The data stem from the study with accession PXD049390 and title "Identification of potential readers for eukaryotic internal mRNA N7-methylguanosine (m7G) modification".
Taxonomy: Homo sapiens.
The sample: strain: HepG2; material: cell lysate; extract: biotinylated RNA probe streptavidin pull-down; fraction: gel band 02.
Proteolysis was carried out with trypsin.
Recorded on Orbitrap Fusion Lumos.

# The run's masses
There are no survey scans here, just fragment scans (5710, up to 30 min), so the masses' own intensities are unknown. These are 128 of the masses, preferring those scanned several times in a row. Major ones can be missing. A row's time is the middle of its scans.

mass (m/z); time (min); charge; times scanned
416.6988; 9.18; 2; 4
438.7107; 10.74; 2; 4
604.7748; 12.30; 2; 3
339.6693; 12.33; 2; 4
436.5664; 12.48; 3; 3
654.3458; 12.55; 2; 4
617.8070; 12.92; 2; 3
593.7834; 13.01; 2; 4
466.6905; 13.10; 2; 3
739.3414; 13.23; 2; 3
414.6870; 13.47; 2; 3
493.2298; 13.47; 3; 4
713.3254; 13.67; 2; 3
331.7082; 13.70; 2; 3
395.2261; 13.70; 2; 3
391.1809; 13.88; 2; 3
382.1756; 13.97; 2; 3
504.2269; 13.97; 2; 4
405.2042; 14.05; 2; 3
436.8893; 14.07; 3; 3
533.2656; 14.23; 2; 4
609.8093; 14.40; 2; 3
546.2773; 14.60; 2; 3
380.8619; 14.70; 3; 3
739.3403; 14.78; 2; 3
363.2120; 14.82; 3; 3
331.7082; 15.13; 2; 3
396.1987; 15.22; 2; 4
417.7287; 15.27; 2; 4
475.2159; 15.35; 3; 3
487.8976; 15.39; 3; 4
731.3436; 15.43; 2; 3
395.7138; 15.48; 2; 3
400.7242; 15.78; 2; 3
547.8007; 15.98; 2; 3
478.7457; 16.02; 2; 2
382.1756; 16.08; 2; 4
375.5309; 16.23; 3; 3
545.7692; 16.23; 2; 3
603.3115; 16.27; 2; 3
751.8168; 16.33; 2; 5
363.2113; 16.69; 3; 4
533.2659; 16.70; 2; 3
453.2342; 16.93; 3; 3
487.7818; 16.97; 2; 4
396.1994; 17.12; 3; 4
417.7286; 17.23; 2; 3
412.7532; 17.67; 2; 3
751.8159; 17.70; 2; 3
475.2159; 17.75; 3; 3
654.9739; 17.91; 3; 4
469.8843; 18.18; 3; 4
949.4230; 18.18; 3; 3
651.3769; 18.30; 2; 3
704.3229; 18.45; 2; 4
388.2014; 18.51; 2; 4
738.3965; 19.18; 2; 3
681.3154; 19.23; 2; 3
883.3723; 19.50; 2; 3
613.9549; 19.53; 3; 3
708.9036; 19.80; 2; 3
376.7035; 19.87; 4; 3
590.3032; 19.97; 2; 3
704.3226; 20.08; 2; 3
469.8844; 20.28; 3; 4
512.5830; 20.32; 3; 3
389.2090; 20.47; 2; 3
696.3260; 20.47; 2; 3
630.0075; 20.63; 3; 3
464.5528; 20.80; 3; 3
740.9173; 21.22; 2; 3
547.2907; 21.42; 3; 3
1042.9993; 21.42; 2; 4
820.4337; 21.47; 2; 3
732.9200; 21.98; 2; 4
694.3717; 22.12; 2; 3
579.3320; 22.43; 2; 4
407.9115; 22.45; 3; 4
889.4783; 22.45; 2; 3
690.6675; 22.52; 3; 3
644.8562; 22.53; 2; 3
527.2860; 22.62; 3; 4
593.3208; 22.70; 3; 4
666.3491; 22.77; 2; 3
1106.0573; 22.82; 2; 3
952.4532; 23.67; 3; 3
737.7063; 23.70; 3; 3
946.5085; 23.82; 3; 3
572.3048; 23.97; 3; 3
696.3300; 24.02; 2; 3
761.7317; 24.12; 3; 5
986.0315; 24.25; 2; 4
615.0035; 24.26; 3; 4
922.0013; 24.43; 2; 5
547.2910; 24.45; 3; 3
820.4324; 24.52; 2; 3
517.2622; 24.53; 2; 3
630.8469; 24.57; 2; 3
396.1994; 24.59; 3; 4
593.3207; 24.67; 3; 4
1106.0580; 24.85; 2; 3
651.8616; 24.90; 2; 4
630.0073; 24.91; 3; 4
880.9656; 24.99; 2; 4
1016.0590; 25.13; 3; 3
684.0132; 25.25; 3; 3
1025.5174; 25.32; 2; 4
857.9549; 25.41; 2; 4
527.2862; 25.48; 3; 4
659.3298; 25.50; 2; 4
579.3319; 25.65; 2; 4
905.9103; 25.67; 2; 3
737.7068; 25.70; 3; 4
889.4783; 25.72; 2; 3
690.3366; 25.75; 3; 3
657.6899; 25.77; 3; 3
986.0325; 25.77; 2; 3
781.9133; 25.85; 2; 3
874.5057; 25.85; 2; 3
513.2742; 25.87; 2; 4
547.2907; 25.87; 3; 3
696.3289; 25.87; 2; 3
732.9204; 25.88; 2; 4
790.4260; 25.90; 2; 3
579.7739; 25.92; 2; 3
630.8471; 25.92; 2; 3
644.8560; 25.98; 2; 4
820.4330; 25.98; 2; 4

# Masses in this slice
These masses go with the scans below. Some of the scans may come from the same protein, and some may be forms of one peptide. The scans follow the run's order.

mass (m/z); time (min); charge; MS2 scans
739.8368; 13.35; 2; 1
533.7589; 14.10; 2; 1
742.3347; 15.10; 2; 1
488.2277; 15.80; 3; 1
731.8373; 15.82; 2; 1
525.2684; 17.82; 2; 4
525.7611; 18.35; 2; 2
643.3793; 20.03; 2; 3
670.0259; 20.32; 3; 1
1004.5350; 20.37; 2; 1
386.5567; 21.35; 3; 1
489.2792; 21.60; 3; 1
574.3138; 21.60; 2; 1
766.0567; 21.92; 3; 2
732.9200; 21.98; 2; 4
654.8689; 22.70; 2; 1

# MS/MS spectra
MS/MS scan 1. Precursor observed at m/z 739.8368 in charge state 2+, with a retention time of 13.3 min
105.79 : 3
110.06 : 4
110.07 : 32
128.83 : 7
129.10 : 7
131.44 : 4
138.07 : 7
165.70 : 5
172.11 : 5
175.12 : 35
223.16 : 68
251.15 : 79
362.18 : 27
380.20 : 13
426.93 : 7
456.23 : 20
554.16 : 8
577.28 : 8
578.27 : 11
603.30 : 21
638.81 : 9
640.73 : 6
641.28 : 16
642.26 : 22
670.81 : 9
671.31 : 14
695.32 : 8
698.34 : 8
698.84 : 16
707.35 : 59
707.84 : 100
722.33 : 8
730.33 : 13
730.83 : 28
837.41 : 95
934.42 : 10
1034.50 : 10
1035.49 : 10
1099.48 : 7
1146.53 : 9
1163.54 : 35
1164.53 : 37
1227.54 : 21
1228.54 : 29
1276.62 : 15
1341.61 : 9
Best candidate: HLEM[+15.9949]N[+0.9840]PHFGSHR, probability 0.98
Protein: ATP-dependent RNA helicase A (DHX9, Q08211)
Peak annotations:
110.07 imm(H)
175.12 y1
223.16 a2
251.15 b2
362.18 b3-H2O
380.20 b3
456.23 y4
603.30 y5
642.26 b5
671.31 y11²⁺
730.83 p-H2O²⁺
837.41 y7
934.42 y8-H2O
1099.48 y9
1228.54 y10
1341.61 y11

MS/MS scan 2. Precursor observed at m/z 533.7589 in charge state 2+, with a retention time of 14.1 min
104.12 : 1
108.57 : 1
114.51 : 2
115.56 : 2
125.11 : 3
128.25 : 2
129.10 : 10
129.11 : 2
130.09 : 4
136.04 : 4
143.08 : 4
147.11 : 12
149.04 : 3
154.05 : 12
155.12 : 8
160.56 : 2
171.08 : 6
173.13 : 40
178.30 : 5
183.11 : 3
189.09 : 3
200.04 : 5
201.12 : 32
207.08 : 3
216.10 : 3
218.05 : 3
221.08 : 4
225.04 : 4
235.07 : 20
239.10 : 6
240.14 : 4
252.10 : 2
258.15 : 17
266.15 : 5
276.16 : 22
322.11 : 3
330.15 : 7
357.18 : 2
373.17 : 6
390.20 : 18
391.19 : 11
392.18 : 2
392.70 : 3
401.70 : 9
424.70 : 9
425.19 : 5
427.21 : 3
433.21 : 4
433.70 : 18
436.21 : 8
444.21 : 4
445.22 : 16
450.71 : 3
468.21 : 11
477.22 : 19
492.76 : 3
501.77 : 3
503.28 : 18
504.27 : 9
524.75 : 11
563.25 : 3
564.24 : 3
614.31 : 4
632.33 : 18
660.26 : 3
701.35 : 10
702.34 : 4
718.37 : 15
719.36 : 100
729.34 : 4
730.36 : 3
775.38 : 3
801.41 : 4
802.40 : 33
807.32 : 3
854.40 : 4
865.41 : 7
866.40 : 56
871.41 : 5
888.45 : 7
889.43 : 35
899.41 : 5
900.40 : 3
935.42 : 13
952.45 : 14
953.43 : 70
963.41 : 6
Best candidate: LSM[+15.9949]SQ[+0.9840]LNEK, probability 0.95
Protein: ATP-dependent RNA helicase A (DHX9, Q08211)
Peak annotations:
129.10 y1-H2O
130.09 y1-NH3
147.11 y1
173.13 a2
183.11 b2-H2O
201.12 b2
207.08 int SM[+15.9949]-CO
235.07 int SM[+15.9949]
258.15 y2-H2O
276.16 y2
330.15 b3-H2O
357.18 int Q[+0.9840]LN
373.17 y3-NH3
390.20 y3
401.70 y7-CH4SO²⁺
424.70 y7-H2O²⁺
425.19 y7-NH3²⁺
433.70 y7²⁺
444.21 int SQ[+0.9840]LN
445.22 y8-CH4SO²⁺
468.21 y8-H2O²⁺
477.22 y8²⁺
503.28 y4
524.75 p-H2O²⁺
564.24 b5
614.31 y5-H2O
632.33 y5
701.35 y6-H2O
719.36 y6
802.40 y7-CH4SO
866.40 y7
889.43 y8-CH4SO
935.42 y8-H2O
953.43 y8

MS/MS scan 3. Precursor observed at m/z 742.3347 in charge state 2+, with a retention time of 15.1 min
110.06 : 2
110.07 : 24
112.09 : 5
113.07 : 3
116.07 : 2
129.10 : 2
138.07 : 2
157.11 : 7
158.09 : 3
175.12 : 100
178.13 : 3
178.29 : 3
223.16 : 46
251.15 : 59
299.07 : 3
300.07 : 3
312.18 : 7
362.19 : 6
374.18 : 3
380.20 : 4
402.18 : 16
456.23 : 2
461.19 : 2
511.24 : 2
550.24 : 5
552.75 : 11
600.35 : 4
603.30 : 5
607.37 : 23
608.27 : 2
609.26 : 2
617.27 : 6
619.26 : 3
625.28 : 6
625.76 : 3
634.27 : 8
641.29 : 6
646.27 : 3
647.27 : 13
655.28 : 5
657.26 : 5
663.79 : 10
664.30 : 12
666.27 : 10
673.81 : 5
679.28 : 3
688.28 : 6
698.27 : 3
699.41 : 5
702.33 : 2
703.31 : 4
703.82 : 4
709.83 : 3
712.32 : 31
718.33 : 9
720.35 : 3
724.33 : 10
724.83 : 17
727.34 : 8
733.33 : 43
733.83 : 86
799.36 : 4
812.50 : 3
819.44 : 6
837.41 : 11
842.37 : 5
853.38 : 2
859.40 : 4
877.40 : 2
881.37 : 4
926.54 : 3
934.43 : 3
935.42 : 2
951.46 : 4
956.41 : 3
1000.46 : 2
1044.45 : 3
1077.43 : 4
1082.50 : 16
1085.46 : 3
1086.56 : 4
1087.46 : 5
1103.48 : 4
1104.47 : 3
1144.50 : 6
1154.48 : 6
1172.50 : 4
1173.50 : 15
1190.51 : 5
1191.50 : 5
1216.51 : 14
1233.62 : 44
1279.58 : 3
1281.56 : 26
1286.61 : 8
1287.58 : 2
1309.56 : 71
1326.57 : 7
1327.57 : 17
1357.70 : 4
Against scan 1, the neutral mass is about 5.00 Da heavier. The peaks in common include that scan's b2, y1, y4, y5 and y7. Moved by the same mass, divided by the ion's charge: scan 1's b5 to 647.27, y11²⁺ to 673.81.
Best candidate: HLEMNPHFGSHR plus a sodium ion in place of a proton (+21.982 Da), site not determined, probability 0.90
Protein: ATP-dependent RNA helicase A (DHX9, Q08211)
Peak annotations:
110.07 imm(H)
112.09 imm(R-NH3)
157.11 y1-H2O
158.09 y1-NH3
175.12 y1
223.16 a2
251.15 b2
312.18 y2
374.18 a3
402.18 b3
456.23 y4
603.30 y5
608.27 y10-H2O²⁺
617.27 y10²⁺
646.27 b11-H2O²⁺
647.27 b5
655.28 b11²⁺
673.81 y11²⁺
733.33 p-H2O²⁺
733.83 p-NH3²⁺
837.41 y7
853.38 a7
881.37 b7
934.43 y8-NH3
951.46 y8
1082.50 y9
1085.46 b9
1144.50 a10
1154.48 b10-H2O
1172.50 b10
1216.51 y10-NH3
1281.56 a11
1309.56 b11

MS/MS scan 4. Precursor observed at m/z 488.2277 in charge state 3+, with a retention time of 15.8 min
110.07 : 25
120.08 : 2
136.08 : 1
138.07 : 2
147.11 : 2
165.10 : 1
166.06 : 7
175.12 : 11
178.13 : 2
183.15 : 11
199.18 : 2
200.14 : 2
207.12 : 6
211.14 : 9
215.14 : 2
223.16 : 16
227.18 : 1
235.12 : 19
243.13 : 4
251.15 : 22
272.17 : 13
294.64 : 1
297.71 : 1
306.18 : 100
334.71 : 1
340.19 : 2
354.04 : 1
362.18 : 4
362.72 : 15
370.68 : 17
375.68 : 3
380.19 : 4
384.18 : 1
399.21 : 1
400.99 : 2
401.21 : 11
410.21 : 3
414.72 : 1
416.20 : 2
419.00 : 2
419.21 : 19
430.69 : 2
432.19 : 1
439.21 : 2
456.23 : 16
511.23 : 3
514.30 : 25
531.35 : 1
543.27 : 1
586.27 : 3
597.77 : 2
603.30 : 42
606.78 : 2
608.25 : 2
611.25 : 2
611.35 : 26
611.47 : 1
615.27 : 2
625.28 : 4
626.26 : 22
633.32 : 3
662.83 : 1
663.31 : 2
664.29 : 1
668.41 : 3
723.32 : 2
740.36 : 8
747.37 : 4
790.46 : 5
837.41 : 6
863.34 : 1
Compared with scan 1, this peptide measures about 16.00 Da lighter. Recurring here: scan 1's b2, b3, y1, y4, y5 and y7. Moved by the same mass, divided by the ion's charge: scan 1's b5 to 626.26, y11²⁺ to 663.31.
Best candidate: HLEMN[+0.9840]PHFGSHR, probability 0.99
Protein: ATP-dependent RNA helicase A (DHX9, Q08211)
Peak annotations:
110.07 imm(H)
120.08 imm(F)
175.12 y1
207.12 int PH-CO
215.14 int LE-CO
223.16 a2
235.12 int PH
243.13 int LE
251.15 b2
362.18 b3-H2O
370.68 y6²⁺
380.19 b3
399.21 y3
410.21 y7-H2O²⁺
419.21 y7²⁺
430.69 b7²⁺
439.21 y4-NH3
456.23 y4
511.23 b4
586.27 y5-NH3
597.77 y10-H2O²⁺
603.30 y5
608.25 b5-H2O
626.26 b5
663.31 y11²⁺
740.36 y6
837.41 y7

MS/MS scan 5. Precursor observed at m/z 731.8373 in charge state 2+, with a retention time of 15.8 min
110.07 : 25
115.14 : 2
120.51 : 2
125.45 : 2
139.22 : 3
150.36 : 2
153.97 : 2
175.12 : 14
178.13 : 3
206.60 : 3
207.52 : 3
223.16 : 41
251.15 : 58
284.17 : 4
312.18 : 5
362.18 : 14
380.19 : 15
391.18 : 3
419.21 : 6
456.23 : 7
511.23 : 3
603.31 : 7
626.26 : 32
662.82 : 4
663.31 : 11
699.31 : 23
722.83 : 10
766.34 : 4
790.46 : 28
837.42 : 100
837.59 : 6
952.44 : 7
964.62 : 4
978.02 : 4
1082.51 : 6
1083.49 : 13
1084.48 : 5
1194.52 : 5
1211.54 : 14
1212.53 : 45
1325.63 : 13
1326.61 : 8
Same neutral mass as scan 4, at another charge and at about the same time. The peaks in common include scan 4's b3, b4, b5, y1, y4, y7, y7²⁺ and y11²⁺.
Best candidate: HLEMN[+0.9840]PHFGSHR, probability 0.99
Protein: ATP-dependent RNA helicase A (DHX9, Q08211)
Peak annotations:
110.07 imm(H)
175.12 y1
223.16 a2
251.15 b2
312.18 y2
362.18 b3-H2O
380.19 b3
419.21 y7²⁺
456.23 y4
511.23 b4
626.26 b5
663.31 y11²⁺
722.83 p-H2O²⁺
837.42 y7
952.44 y8
1083.49 y9
1194.52 y10-H2O
1212.53 y10

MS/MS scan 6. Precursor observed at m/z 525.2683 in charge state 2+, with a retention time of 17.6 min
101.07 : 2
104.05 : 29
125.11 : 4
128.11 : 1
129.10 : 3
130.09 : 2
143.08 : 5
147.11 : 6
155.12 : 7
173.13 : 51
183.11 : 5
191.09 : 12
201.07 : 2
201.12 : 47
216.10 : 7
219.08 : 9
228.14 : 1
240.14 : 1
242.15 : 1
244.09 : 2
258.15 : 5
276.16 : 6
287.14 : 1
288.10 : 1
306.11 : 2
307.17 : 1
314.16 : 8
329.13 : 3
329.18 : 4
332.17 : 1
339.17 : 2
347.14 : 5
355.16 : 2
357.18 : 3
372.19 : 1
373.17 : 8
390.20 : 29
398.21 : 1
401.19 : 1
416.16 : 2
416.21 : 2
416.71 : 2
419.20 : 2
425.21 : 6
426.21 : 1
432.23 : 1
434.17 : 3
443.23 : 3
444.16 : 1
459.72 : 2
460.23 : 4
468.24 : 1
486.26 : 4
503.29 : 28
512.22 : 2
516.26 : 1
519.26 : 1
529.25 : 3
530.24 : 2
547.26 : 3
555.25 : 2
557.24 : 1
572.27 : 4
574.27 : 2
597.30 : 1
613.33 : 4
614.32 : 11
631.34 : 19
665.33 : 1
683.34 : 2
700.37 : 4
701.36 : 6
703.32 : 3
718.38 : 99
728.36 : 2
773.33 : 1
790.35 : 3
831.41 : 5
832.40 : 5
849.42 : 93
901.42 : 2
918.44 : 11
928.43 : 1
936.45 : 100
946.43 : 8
Compared with scan 2, the neutral mass is about 16.98 Da lighter. Shared peaks include scan 2's b2, y1, y2, y3 and y4. Moved by the same mass, divided by the ion's charge: scan 2's b5 to 547.26, y7 to 849.42, y7²⁺ to 425.21, y8 to 936.45.
Best candidate: LSMSQLNEK, probability 0.99
Protein: ATP-dependent RNA helicase A (DHX9, Q08211)
Peak annotations:
101.07 imm(Q)
104.05 imm(M)
129.10 y1-H2O
130.09 y1-NH3
147.11 y1
173.13 a2
183.11 b2-H2O
191.09 int SM-CO
201.07 int SM-H2O
201.12 b2
216.10 int SQ
219.08 int SM
228.14 int LN
242.15 int QL
244.09 int NE
258.15 y2-H2O
276.16 y2
288.10 int SMS-H2O
306.11 int SMS
307.17 y5-H2O²⁺
314.16 b3-H2O
329.13 int MSQ-H2O
329.18 int SQL
332.17 b3
339.17 int LNE-H2O
347.14 int MSQ
357.18 int LNE
372.19 y3-H2O
373.17 y3-NH3
390.20 y3
401.19 b4-H2O
416.21 y7-H2O²⁺
419.20 b4
425.21 y7²⁺
434.17 int SMSQ
443.23 int SQLN
459.72 y8-H2O²⁺
460.23 int MSQL
486.26 y4-NH3
503.29 y4
516.26 p-H2O²⁺
519.26 a5
529.25 b5-H2O
530.24 b5-NH3
547.26 b5
613.33 y5-H2O
614.32 y5-NH3
631.34 y5
700.37 y6-H2O
701.36 y6-NH3
718.38 y6
831.41 y7-H2O
832.40 y7-NH3
849.42 y7
918.44 y8-H2O
936.45 y8

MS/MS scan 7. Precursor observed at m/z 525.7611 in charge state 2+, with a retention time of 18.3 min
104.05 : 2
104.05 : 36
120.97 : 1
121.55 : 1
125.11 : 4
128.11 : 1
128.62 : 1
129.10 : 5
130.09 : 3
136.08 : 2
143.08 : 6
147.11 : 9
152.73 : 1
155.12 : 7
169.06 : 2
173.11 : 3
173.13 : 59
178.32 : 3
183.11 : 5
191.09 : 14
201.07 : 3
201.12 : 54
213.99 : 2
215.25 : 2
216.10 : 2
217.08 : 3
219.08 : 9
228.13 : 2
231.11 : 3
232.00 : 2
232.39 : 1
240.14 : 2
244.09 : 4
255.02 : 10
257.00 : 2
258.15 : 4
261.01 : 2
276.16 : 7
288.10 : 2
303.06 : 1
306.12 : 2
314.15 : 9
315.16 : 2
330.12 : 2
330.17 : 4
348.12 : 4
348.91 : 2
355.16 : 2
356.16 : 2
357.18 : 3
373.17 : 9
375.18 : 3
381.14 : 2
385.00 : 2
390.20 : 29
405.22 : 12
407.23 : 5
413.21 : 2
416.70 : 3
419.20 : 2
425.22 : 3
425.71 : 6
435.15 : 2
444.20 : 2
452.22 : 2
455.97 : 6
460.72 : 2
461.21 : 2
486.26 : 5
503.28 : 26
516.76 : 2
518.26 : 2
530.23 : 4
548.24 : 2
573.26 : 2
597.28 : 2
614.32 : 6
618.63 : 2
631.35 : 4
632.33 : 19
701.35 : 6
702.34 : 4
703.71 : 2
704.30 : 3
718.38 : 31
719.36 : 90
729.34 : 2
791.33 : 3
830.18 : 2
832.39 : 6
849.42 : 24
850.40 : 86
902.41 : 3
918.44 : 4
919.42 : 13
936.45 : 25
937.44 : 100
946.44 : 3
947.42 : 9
Compared with scan 6, the neutral mass is about 0.99 Da heavier. The peaks in common include that scan's b2, b4, y1, y2, y3 and y4. Shifted by that mass, divided by the ion's charge: scan 6's b5 to 548.24, y5 to 632.33, y6 to 719.36, y7 to 850.40, y7²⁺ to 425.71.
Best candidate: LSMSQ[+0.9840]LNEK, probability 0.99
Protein: ATP-dependent RNA helicase A (DHX9, Q08211)
Peak annotations:
104.05 imm(M)
129.10 y1-H2O
130.09 y1-NH3
147.11 y1
173.13 a2
183.11 b2-H2O
191.09 int SM-CO
201.07 int SM-H2O
201.12 b2
216.10 int NE-CO
217.08 int SQ[+0.9840]
219.08 int SM
228.13 int LN
244.09 int NE
258.15 y2-H2O
276.16 y2
306.12 int SMS
314.15 b3-H2O
330.17 int SQ[+0.9840]L
348.12 int MSQ[+0.9840]
357.18 int Q[+0.9840]LN
373.17 y3-NH3
390.20 y3
416.70 y7-H2O²⁺
419.20 b4
425.71 y7²⁺
435.15 int SMSQ[+0.9840]
461.21 int MSQ[+0.9840]L
486.26 y4-NH3
503.28 y4
516.76 p-H2O²⁺
530.23 b5-H2O
548.24 b5
614.32 y5-H2O
632.33 y5
701.35 y6-H2O
702.34 y6-NH3
719.36 y6
832.39 y7-H2O
850.40 y7
919.42 y8-H2O
937.44 y8

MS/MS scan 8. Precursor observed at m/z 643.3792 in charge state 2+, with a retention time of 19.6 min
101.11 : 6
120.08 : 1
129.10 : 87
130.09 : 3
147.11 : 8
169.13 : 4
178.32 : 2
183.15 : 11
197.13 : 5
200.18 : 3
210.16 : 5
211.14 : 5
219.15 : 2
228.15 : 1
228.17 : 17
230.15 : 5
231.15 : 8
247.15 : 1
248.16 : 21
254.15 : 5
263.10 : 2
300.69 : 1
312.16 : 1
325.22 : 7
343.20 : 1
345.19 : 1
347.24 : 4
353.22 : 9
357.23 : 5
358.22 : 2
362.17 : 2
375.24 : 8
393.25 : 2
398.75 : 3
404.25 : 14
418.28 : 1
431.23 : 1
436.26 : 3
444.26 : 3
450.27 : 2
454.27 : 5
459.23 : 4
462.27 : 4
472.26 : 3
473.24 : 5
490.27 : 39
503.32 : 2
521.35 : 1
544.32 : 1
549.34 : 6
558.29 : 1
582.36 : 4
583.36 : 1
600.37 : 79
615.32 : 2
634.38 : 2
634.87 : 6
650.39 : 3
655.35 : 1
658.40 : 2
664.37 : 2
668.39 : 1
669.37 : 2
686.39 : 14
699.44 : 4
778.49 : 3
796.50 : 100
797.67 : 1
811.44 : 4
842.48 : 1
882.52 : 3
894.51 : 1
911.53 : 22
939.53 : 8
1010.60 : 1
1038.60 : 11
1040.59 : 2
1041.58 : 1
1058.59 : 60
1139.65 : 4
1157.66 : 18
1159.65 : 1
Best candidate: KVFDPVPVGVTK, probability 0.99
Protein: ATP-dependent RNA helicase A (DHX9, Q08211)
Peak annotations:
101.11 a1
120.08 imm(F)
129.10 y1-H2O
130.09 y1-NH3
147.11 y1
169.13 int PV-CO
197.13 int PV
200.18 a2
210.16 b2-H2O
211.14 b2-NH3
219.15 int VF-CO
228.17 b2
230.15 y2-H2O
247.15 int VF
248.16 y2
254.15 int PVG
263.10 int FD
300.69 y6²⁺
312.16 int DPV
347.24 a3
353.22 int VPVG
357.23 b3-H2O
358.22 b3-NH3
362.17 int VFD
375.24 b3
393.25 int PVPV
398.75 y8²⁺
404.25 y4
450.27 int PVPVG
454.27 int PVGVT
459.23 int VFDP
462.27 a4
473.24 b4-NH3
490.27 b4
503.32 y5
549.34 int PVPVGV
582.36 y6-H2O
600.37 y6
634.38 p-H2O²⁺
634.87 p-NH3²⁺
658.40 a6
686.39 b6
699.44 y7
778.49 y8-H2O
796.50 y8
882.52 b8
911.53 y9
939.53 b9
1038.60 b10
1040.59 y10-H2O
1058.59 y10
1139.65 b11
1157.66 y11

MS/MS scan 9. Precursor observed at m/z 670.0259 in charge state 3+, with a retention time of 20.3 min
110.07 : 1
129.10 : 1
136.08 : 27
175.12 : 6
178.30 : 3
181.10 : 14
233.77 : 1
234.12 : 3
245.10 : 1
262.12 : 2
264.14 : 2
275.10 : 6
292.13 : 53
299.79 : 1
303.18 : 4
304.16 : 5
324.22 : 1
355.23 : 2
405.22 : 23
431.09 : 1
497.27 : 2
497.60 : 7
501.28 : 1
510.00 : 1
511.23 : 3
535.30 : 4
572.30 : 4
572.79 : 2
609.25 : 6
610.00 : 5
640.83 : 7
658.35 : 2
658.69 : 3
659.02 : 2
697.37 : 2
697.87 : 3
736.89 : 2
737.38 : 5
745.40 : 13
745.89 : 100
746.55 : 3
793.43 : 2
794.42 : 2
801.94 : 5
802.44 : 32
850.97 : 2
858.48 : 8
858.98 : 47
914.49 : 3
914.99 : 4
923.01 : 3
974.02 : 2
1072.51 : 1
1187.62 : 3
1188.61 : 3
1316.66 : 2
Best candidate: YQILPLHSQIPREEQ[+0.9840]R, probability 0.60; alternatively YQILPLHSQ[+0.9840]IPREEQR, probability 0.35
Protein: ATP-dependent RNA helicase A (DHX9, Q08211)
Peak annotations under the best match:
110.07 imm(H)
136.08 imm(Y)
175.12 y1
264.14 a2
275.10 b2-NH3
292.13 b2
304.16 y2
355.23 int QIL
405.22 b3
501.28 b4-NH3
535.30 y13³⁺
572.30 y9²⁺
640.83 y10²⁺
697.37 y11²⁺
736.89 y12-H2O²⁺
737.38 y12-NH3²⁺
745.89 y12²⁺
793.43 y13-H2O²⁺
802.44 y13²⁺
858.98 y14²⁺
914.49 y15-NH3²⁺
914.99 y15-NH3²⁺ isotope
923.01 y15²⁺

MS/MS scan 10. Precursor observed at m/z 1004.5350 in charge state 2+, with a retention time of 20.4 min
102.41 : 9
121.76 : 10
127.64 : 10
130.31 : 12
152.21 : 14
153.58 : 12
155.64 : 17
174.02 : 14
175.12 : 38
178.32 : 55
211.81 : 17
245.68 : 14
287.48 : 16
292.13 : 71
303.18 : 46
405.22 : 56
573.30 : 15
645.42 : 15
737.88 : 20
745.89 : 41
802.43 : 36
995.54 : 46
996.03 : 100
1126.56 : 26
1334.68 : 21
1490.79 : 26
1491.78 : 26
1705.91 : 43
Best candidate: YQILPLHSQ[+0.9840]IPREEQR, probability 0.70; alternatively YQILPLHSQIPREEQ[+0.9840]R, probability 0.05; alternatively none of these, probability 0.25
Protein: ATP-dependent RNA helicase A (DHX9, Q08211), if the peptide is right
Peak annotations under the best match:
175.12 y1
292.13 b2
303.18 y2
405.22 b3
745.89 y12²⁺
802.43 y13²⁺
995.54 p-H2O²⁺
996.03 p-NH3²⁺
1126.56 y9-NH3
1490.79 y12
1705.91 b14

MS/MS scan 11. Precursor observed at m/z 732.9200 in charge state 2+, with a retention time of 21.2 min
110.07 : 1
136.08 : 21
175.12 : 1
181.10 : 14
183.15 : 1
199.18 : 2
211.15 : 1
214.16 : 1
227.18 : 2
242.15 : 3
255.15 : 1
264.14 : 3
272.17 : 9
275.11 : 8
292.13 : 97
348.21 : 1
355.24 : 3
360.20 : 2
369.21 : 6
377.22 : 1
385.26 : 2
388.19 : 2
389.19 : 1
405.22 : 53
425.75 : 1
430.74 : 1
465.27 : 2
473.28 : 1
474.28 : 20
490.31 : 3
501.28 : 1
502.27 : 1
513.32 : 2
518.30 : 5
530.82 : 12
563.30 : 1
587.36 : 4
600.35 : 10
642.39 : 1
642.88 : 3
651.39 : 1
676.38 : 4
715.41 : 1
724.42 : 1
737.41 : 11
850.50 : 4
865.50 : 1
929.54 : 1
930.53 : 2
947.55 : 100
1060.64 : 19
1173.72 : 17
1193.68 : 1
Best candidate: YQILPLHSQIPR, probability 0.99
Protein: ATP-dependent RNA helicase A (DHX9, Q08211)
Peak annotations:
110.07 imm(H)
136.08 imm(Y)
175.12 y1
183.15 int LP-CO
199.18 int IL-CO
211.15 int LP
214.16 int QI-CO
227.18 int IL
242.15 int QI
255.15 y2-NH3
264.14 a2
272.17 y2
275.11 b2-NH3
292.13 b2
348.21 int PLH
355.24 int QIL
369.21 y6²⁺
377.22 a3
385.26 y3
388.19 b3-NH3
405.22 b3
425.75 y7²⁺
465.27 y8-H2O²⁺
474.28 y8²⁺
490.31 a4
501.28 b4-NH3
513.32 y4
518.30 b4
530.82 y9²⁺
563.30 int PLHSQ
587.36 y10²⁺
600.35 y5
642.39 y11-H2O²⁺
642.88 y11-NH3²⁺
651.39 y11²⁺
676.38 int PLHSQI
724.42 p-NH3²⁺
737.41 y6
850.50 y7
865.50 b7
929.54 y8-H2O
930.53 y8-NH3
947.55 y8
1060.64 y9
1173.72 y10
1193.68 b10

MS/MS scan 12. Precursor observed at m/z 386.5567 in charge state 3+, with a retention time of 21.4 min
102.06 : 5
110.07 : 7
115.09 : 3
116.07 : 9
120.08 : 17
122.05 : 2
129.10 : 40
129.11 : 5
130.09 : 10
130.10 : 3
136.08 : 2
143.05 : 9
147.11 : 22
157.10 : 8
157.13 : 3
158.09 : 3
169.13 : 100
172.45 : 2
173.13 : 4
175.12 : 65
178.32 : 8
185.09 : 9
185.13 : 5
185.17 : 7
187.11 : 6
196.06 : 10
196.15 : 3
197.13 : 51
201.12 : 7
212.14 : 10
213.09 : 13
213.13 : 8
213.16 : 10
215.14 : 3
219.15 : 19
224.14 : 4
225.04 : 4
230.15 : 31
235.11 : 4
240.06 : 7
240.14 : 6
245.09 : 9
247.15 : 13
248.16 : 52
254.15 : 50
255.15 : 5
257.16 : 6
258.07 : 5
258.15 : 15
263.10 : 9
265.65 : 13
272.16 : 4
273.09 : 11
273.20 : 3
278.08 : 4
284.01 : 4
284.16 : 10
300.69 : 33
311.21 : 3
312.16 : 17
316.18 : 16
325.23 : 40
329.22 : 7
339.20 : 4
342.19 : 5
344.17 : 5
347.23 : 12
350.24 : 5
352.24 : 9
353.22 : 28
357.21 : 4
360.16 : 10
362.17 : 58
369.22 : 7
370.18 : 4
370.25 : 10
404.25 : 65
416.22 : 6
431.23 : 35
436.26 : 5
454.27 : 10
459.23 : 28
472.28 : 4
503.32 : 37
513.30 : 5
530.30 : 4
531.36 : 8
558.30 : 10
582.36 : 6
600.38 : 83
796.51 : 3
Compared with scan 8, this peptide measures about 128.10 Da lighter. The peaks in common include scan 8's y1, y2, y4, y5, y6 and y6²⁺. Shifted by that mass: that scan's b3 to 247.15 (b2 here), b4 to 362.17 (b3 here), b6 to 558.30 (b5 here).
Best candidate: VFDPVPVGVTK, probability 0.99
Protein: ATP-dependent RNA helicase A (DHX9, Q08211)
Peak annotations:
116.07 y2-NH3²⁺
120.08 imm(F)
129.10 y1-H2O
130.09 y1-NH3
147.11 y1
219.15 a2
230.15 y2-H2O
240.14 int GVT-H2O
247.15 b2
248.16 y2
254.15 int PVG
258.15 int GVT
300.69 y6²⁺
312.16 int DPV
329.22 y3-H2O
347.23 y3
353.22 int VPVG
360.16 int FDP
362.17 b3
404.25 y4
431.23 a4
454.27 int PVGVT
459.23 b4
503.32 y5
530.30 a5
558.30 b5
582.36 y6-H2O
600.38 y6

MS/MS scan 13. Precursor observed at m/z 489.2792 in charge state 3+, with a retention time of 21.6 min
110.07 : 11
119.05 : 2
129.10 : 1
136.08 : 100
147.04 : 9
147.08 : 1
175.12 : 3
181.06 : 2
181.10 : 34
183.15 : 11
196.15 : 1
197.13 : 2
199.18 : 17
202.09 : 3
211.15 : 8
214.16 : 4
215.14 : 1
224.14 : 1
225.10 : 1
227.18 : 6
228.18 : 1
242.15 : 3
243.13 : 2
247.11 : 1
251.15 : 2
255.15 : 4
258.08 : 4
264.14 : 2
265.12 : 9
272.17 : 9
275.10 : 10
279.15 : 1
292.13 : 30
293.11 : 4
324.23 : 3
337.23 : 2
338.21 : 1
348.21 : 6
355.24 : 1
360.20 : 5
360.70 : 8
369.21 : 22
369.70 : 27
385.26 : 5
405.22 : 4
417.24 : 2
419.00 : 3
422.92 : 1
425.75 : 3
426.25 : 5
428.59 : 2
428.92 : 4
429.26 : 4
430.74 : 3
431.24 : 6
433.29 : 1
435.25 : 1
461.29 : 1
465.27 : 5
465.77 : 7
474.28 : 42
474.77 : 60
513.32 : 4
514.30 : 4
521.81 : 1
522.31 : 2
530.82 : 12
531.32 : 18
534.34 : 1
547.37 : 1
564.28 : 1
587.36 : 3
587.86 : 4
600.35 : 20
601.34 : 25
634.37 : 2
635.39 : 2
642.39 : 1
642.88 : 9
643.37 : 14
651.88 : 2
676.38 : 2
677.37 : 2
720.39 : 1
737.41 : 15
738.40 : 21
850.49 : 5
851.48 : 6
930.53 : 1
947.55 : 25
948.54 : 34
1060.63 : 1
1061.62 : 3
Against scan 11, this peptide measures about 0.99 Da heavier. The peaks in common include that scan's b2, b3, y1, y2 and y3. Shifted by that mass, divided by the ion's charge: that scan's y4 to 514.30, y5 to 601.34, y6 to 738.40, y6²⁺ to 369.70, y7 to 851.48.
Best candidate: YQILPLHSQ[+0.9840]IPR, probability 0.98
Protein: ATP-dependent RNA helicase A (DHX9, Q08211)
Peak annotations:
110.07 imm(H)
136.08 imm(Y)
175.12 y1
183.15 int LP-CO
199.18 int IL-CO
211.15 int LP
214.16 int QI-CO
215.14 int Q[+0.9840]I-CO
225.10 int HS
227.18 int IL
242.15 int QI
243.13 int Q[+0.9840]I
255.15 y2-NH3
264.14 a2
272.17 y2
275.10 b2-NH3
292.13 b2
324.23 int ILP
348.21 int PLH
355.24 int QIL
360.70 y6-H2O²⁺
369.70 y6²⁺
385.26 y3
405.22 b3
417.24 y7-H2O²⁺
426.25 y7²⁺
461.29 int LPLH
465.77 y8-H2O²⁺
474.77 y8²⁺
514.30 y4
522.31 y9-H2O²⁺
531.32 y9²⁺
564.28 int PLHSQ[+0.9840]
587.86 y10²⁺
601.34 y5
642.88 y11-H2O²⁺
643.37 y11-NH3²⁺
651.88 y11²⁺
677.37 int PLHSQ[+0.9840]I
720.39 y6-H2O
738.40 y6
851.48 y7
930.53 y8-H2O
948.54 y8
1061.62 y9

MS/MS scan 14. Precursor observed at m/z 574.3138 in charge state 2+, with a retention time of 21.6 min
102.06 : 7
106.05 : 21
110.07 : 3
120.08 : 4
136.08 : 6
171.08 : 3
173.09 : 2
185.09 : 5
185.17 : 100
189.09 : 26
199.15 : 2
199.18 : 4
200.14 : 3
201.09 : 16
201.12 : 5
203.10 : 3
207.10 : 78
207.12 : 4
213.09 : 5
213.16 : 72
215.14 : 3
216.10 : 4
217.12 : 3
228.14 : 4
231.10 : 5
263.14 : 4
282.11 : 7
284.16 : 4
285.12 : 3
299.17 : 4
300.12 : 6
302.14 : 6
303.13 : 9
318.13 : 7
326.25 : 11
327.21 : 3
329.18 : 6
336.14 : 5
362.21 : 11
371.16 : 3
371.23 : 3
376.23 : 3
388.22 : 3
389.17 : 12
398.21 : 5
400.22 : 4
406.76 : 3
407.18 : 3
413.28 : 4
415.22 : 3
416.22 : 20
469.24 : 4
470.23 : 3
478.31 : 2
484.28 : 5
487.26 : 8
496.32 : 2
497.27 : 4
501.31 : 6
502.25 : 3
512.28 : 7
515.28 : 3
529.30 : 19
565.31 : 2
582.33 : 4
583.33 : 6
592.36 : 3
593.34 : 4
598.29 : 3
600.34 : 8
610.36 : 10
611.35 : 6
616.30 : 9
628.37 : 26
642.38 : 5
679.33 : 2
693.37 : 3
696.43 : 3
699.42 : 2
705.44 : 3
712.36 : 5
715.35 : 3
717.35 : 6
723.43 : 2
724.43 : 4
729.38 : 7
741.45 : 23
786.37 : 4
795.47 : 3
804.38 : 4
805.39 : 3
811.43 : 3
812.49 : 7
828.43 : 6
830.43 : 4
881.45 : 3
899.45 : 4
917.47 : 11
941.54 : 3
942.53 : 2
Best candidate: VILSTNIAETS, probability 0.99
Protein: ATP-dependent RNA helicase A (DHX9, Q08211) (or a close relative)
Peak annotations:
102.06 imm(E)
106.05 y1
173.09 int AE-CO
185.17 a2
189.09 y2-H2O
200.14 int NI-CO
201.09 int AE
201.12 int LS
203.10 int ET-CO
207.10 y2
213.09 int ET-H2O
213.16 b2
216.10 int TN
228.14 int NI
231.10 int ET
285.12 int STN-H2O
299.17 int NIA
302.14 int AET
303.13 int STN
318.13 y3-H2O
326.25 b3
329.18 int TNI
336.14 y3
389.17 y4-H2O
400.22 int TNIA
407.18 y4
413.28 b4
416.22 int LSTN
496.32 b5-H2O
502.25 y5-H2O
565.31 p-H2O²⁺
610.36 b6-H2O
611.35 b6-NH3
616.30 y6-H2O
628.37 b6
717.35 y7-H2O
723.43 b7-H2O
724.43 b7-NH3
741.45 b7
795.47 b8-NH3
804.38 y8-H2O
812.49 b8
917.47 y9-H2O
941.54 b9

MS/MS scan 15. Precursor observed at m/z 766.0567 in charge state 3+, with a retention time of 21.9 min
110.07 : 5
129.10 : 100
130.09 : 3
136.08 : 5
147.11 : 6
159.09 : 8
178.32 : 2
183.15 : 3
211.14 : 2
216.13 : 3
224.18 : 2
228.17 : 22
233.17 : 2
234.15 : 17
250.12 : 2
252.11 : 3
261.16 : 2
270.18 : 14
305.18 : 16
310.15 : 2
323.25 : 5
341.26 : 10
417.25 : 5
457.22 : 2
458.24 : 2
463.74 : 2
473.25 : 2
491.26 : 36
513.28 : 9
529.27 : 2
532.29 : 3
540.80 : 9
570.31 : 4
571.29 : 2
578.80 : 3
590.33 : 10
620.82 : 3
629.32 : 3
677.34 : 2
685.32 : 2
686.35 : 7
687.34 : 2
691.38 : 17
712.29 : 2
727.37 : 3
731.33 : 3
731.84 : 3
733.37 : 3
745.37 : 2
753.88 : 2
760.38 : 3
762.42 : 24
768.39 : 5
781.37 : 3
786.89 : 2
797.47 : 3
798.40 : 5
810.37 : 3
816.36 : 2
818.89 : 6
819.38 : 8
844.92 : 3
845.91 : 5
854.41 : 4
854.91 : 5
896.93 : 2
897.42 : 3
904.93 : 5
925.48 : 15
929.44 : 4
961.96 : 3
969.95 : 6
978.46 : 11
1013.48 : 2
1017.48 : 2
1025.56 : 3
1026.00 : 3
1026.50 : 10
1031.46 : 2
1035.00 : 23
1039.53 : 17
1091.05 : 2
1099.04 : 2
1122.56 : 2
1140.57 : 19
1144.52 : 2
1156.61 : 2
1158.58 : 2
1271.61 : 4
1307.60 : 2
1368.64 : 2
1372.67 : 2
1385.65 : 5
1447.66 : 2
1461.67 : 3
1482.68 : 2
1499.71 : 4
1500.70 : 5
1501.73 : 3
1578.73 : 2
Best candidate: VKLFTAHNNMTNYATVWASK, probability 0.99
Protein: ATP-dependent RNA helicase A (DHX9, Q08211)
Peak annotations:
110.07 imm(H)
129.10 y1-H2O
130.09 y1-NH3
136.08 imm(Y)
147.11 y1
159.09 imm(W)
211.14 b2-NH3
216.13 y2-H2O
228.17 b2
233.17 int LF-CO
234.15 y2
252.11 int HN
261.16 int LF
305.18 y3
310.15 int TAH
323.25 b3-H2O
341.26 b3
457.22 int FTAH
458.24 int ATVW
473.25 y4-H2O
491.26 y4
513.28 b9²⁺
578.80 b10²⁺
590.33 y5
620.82 b11-NH3²⁺
629.32 b11²⁺
677.34 b12-H2O²⁺
686.35 b12²⁺
691.38 y6
760.38 p-NH3³⁺
762.42 y7
797.47 b7
810.37 y14-NH3²⁺
818.89 y14²⁺
819.38 y14²⁺ isotope
844.92 b15-H2O²⁺
854.41 y15²⁺
854.91 y15²⁺ isotope
904.93 y16²⁺
925.48 y8
969.95 y17-NH3²⁺
978.46 y17²⁺
1025.56 b9
1026.00 y18-H2O²⁺
1026.50 y18-NH3²⁺
1035.00 y18²⁺
1039.53 y9
1099.04 y19²⁺
1122.56 y10-H2O
1140.57 y10
1156.61 b10
1271.61 y11
1368.64 y12-NH3
1385.65 y12
1482.68 y13-NH3
1499.71 y13
1500.70 y13 isotope

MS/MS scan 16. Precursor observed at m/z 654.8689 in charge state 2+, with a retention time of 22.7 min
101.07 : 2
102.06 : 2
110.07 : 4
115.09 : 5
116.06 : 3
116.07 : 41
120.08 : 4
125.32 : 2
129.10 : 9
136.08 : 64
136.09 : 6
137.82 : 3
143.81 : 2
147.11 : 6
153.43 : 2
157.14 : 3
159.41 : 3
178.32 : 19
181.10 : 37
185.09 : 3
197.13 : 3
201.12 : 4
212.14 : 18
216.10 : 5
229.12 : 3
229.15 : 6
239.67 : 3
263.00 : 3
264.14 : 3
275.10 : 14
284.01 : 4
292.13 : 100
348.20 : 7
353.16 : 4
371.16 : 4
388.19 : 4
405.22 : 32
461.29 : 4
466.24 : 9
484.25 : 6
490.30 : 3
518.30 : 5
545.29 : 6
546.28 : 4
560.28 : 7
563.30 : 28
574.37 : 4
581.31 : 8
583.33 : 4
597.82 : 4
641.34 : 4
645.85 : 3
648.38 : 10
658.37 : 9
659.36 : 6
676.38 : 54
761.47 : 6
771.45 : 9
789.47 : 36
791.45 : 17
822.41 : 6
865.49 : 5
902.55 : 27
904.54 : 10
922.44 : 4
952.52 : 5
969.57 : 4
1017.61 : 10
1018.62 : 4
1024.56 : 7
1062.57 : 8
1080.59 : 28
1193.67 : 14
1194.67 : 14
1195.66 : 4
Relative to scan 11, this peptide measures about 156.10 Da lighter. Recurring here: that scan's b2, b3, b4, b7 and b10. Moved by the same mass: that scan's y2 to 116.07 (y1 here), y3 to 229.15 (y2 here), y6 to 581.31 (y5 here), y8 to 791.45 (y7 here), y9 to 904.54 (y8 here).
Best candidate: YQILPLHSQIP, probability 0.99
Protein: ATP-dependent RNA helicase A (DHX9, Q08211)
Peak annotations:
101.07 imm(Q)
110.07 imm(H)
116.07 y1
136.08 imm(Y)
216.10 int SQ
229.15 y2
264.14 a2
275.10 b2-NH3
292.13 b2
348.20 int PLH
353.16 int HSQ
388.19 b3-NH3
405.22 b3
461.29 int LPLH
466.24 int LHSQ
490.30 a4
518.30 b4
563.30 y5-H2O
581.31 y5
676.38 y6-H2O
791.45 y7
865.49 b7
904.54 y8
952.52 b8
1017.61 y9
1062.57 b9-H2O
1080.59 b9
1193.67 b10
1194.67 b10 isotope

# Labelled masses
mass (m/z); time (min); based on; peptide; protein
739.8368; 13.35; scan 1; HLEM[+15.9949]N[+0.9840]PHFGSHR; DHX9
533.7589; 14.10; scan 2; LSM[+15.9949]SQ[+0.9840]LNEK; DHX9
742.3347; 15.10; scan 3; HLEMNPHFGSHR plus a sodium ion in place of a proton (+21.982 Da), site not determined; DHX9
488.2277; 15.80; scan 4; HLEMN[+0.9840]PHFGSHR; DHX9
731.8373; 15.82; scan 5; HLEMN[+0.9840]PHFGSHR; DHX9
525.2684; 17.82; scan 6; LSMSQLNEK; DHX9
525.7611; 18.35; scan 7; LSMSQ[+0.9840]LNEK; DHX9
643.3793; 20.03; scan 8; KVFDPVPVGVTK; DHX9
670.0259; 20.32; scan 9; YQILPLHSQIPREEQ[+0.9840]R (site uncertain); DHX9
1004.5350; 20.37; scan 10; YQILPLHSQ[+0.9840]IPREEQR (uncertain); DHX9, if the peptide is right
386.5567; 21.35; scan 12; VFDPVPVGVTK; DHX9
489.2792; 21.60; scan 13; YQILPLHSQ[+0.9840]IPR; DHX9
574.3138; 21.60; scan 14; VILSTNIAETS; DHX9 (or a close relative)
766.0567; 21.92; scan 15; VKLFTAHNNMTNYATVWASK; DHX9
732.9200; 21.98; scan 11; YQILPLHSQIPR; DHX9
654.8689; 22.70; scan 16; YQILPLHSQIP; DHX9

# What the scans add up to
- Scans 1, 2, 3, 4, 5, 6, 7, 8, 9, 11, 12, 13, 14, 15 and 16: 9 peptides of ATP-dependent RNA helicase A (DHX9, Q08211). These scans cover residues 622-630, 669-719 and 736-755 of its 1270 residues. 1 of the peptides could also come from a close relative. Scan 10 may belong here too.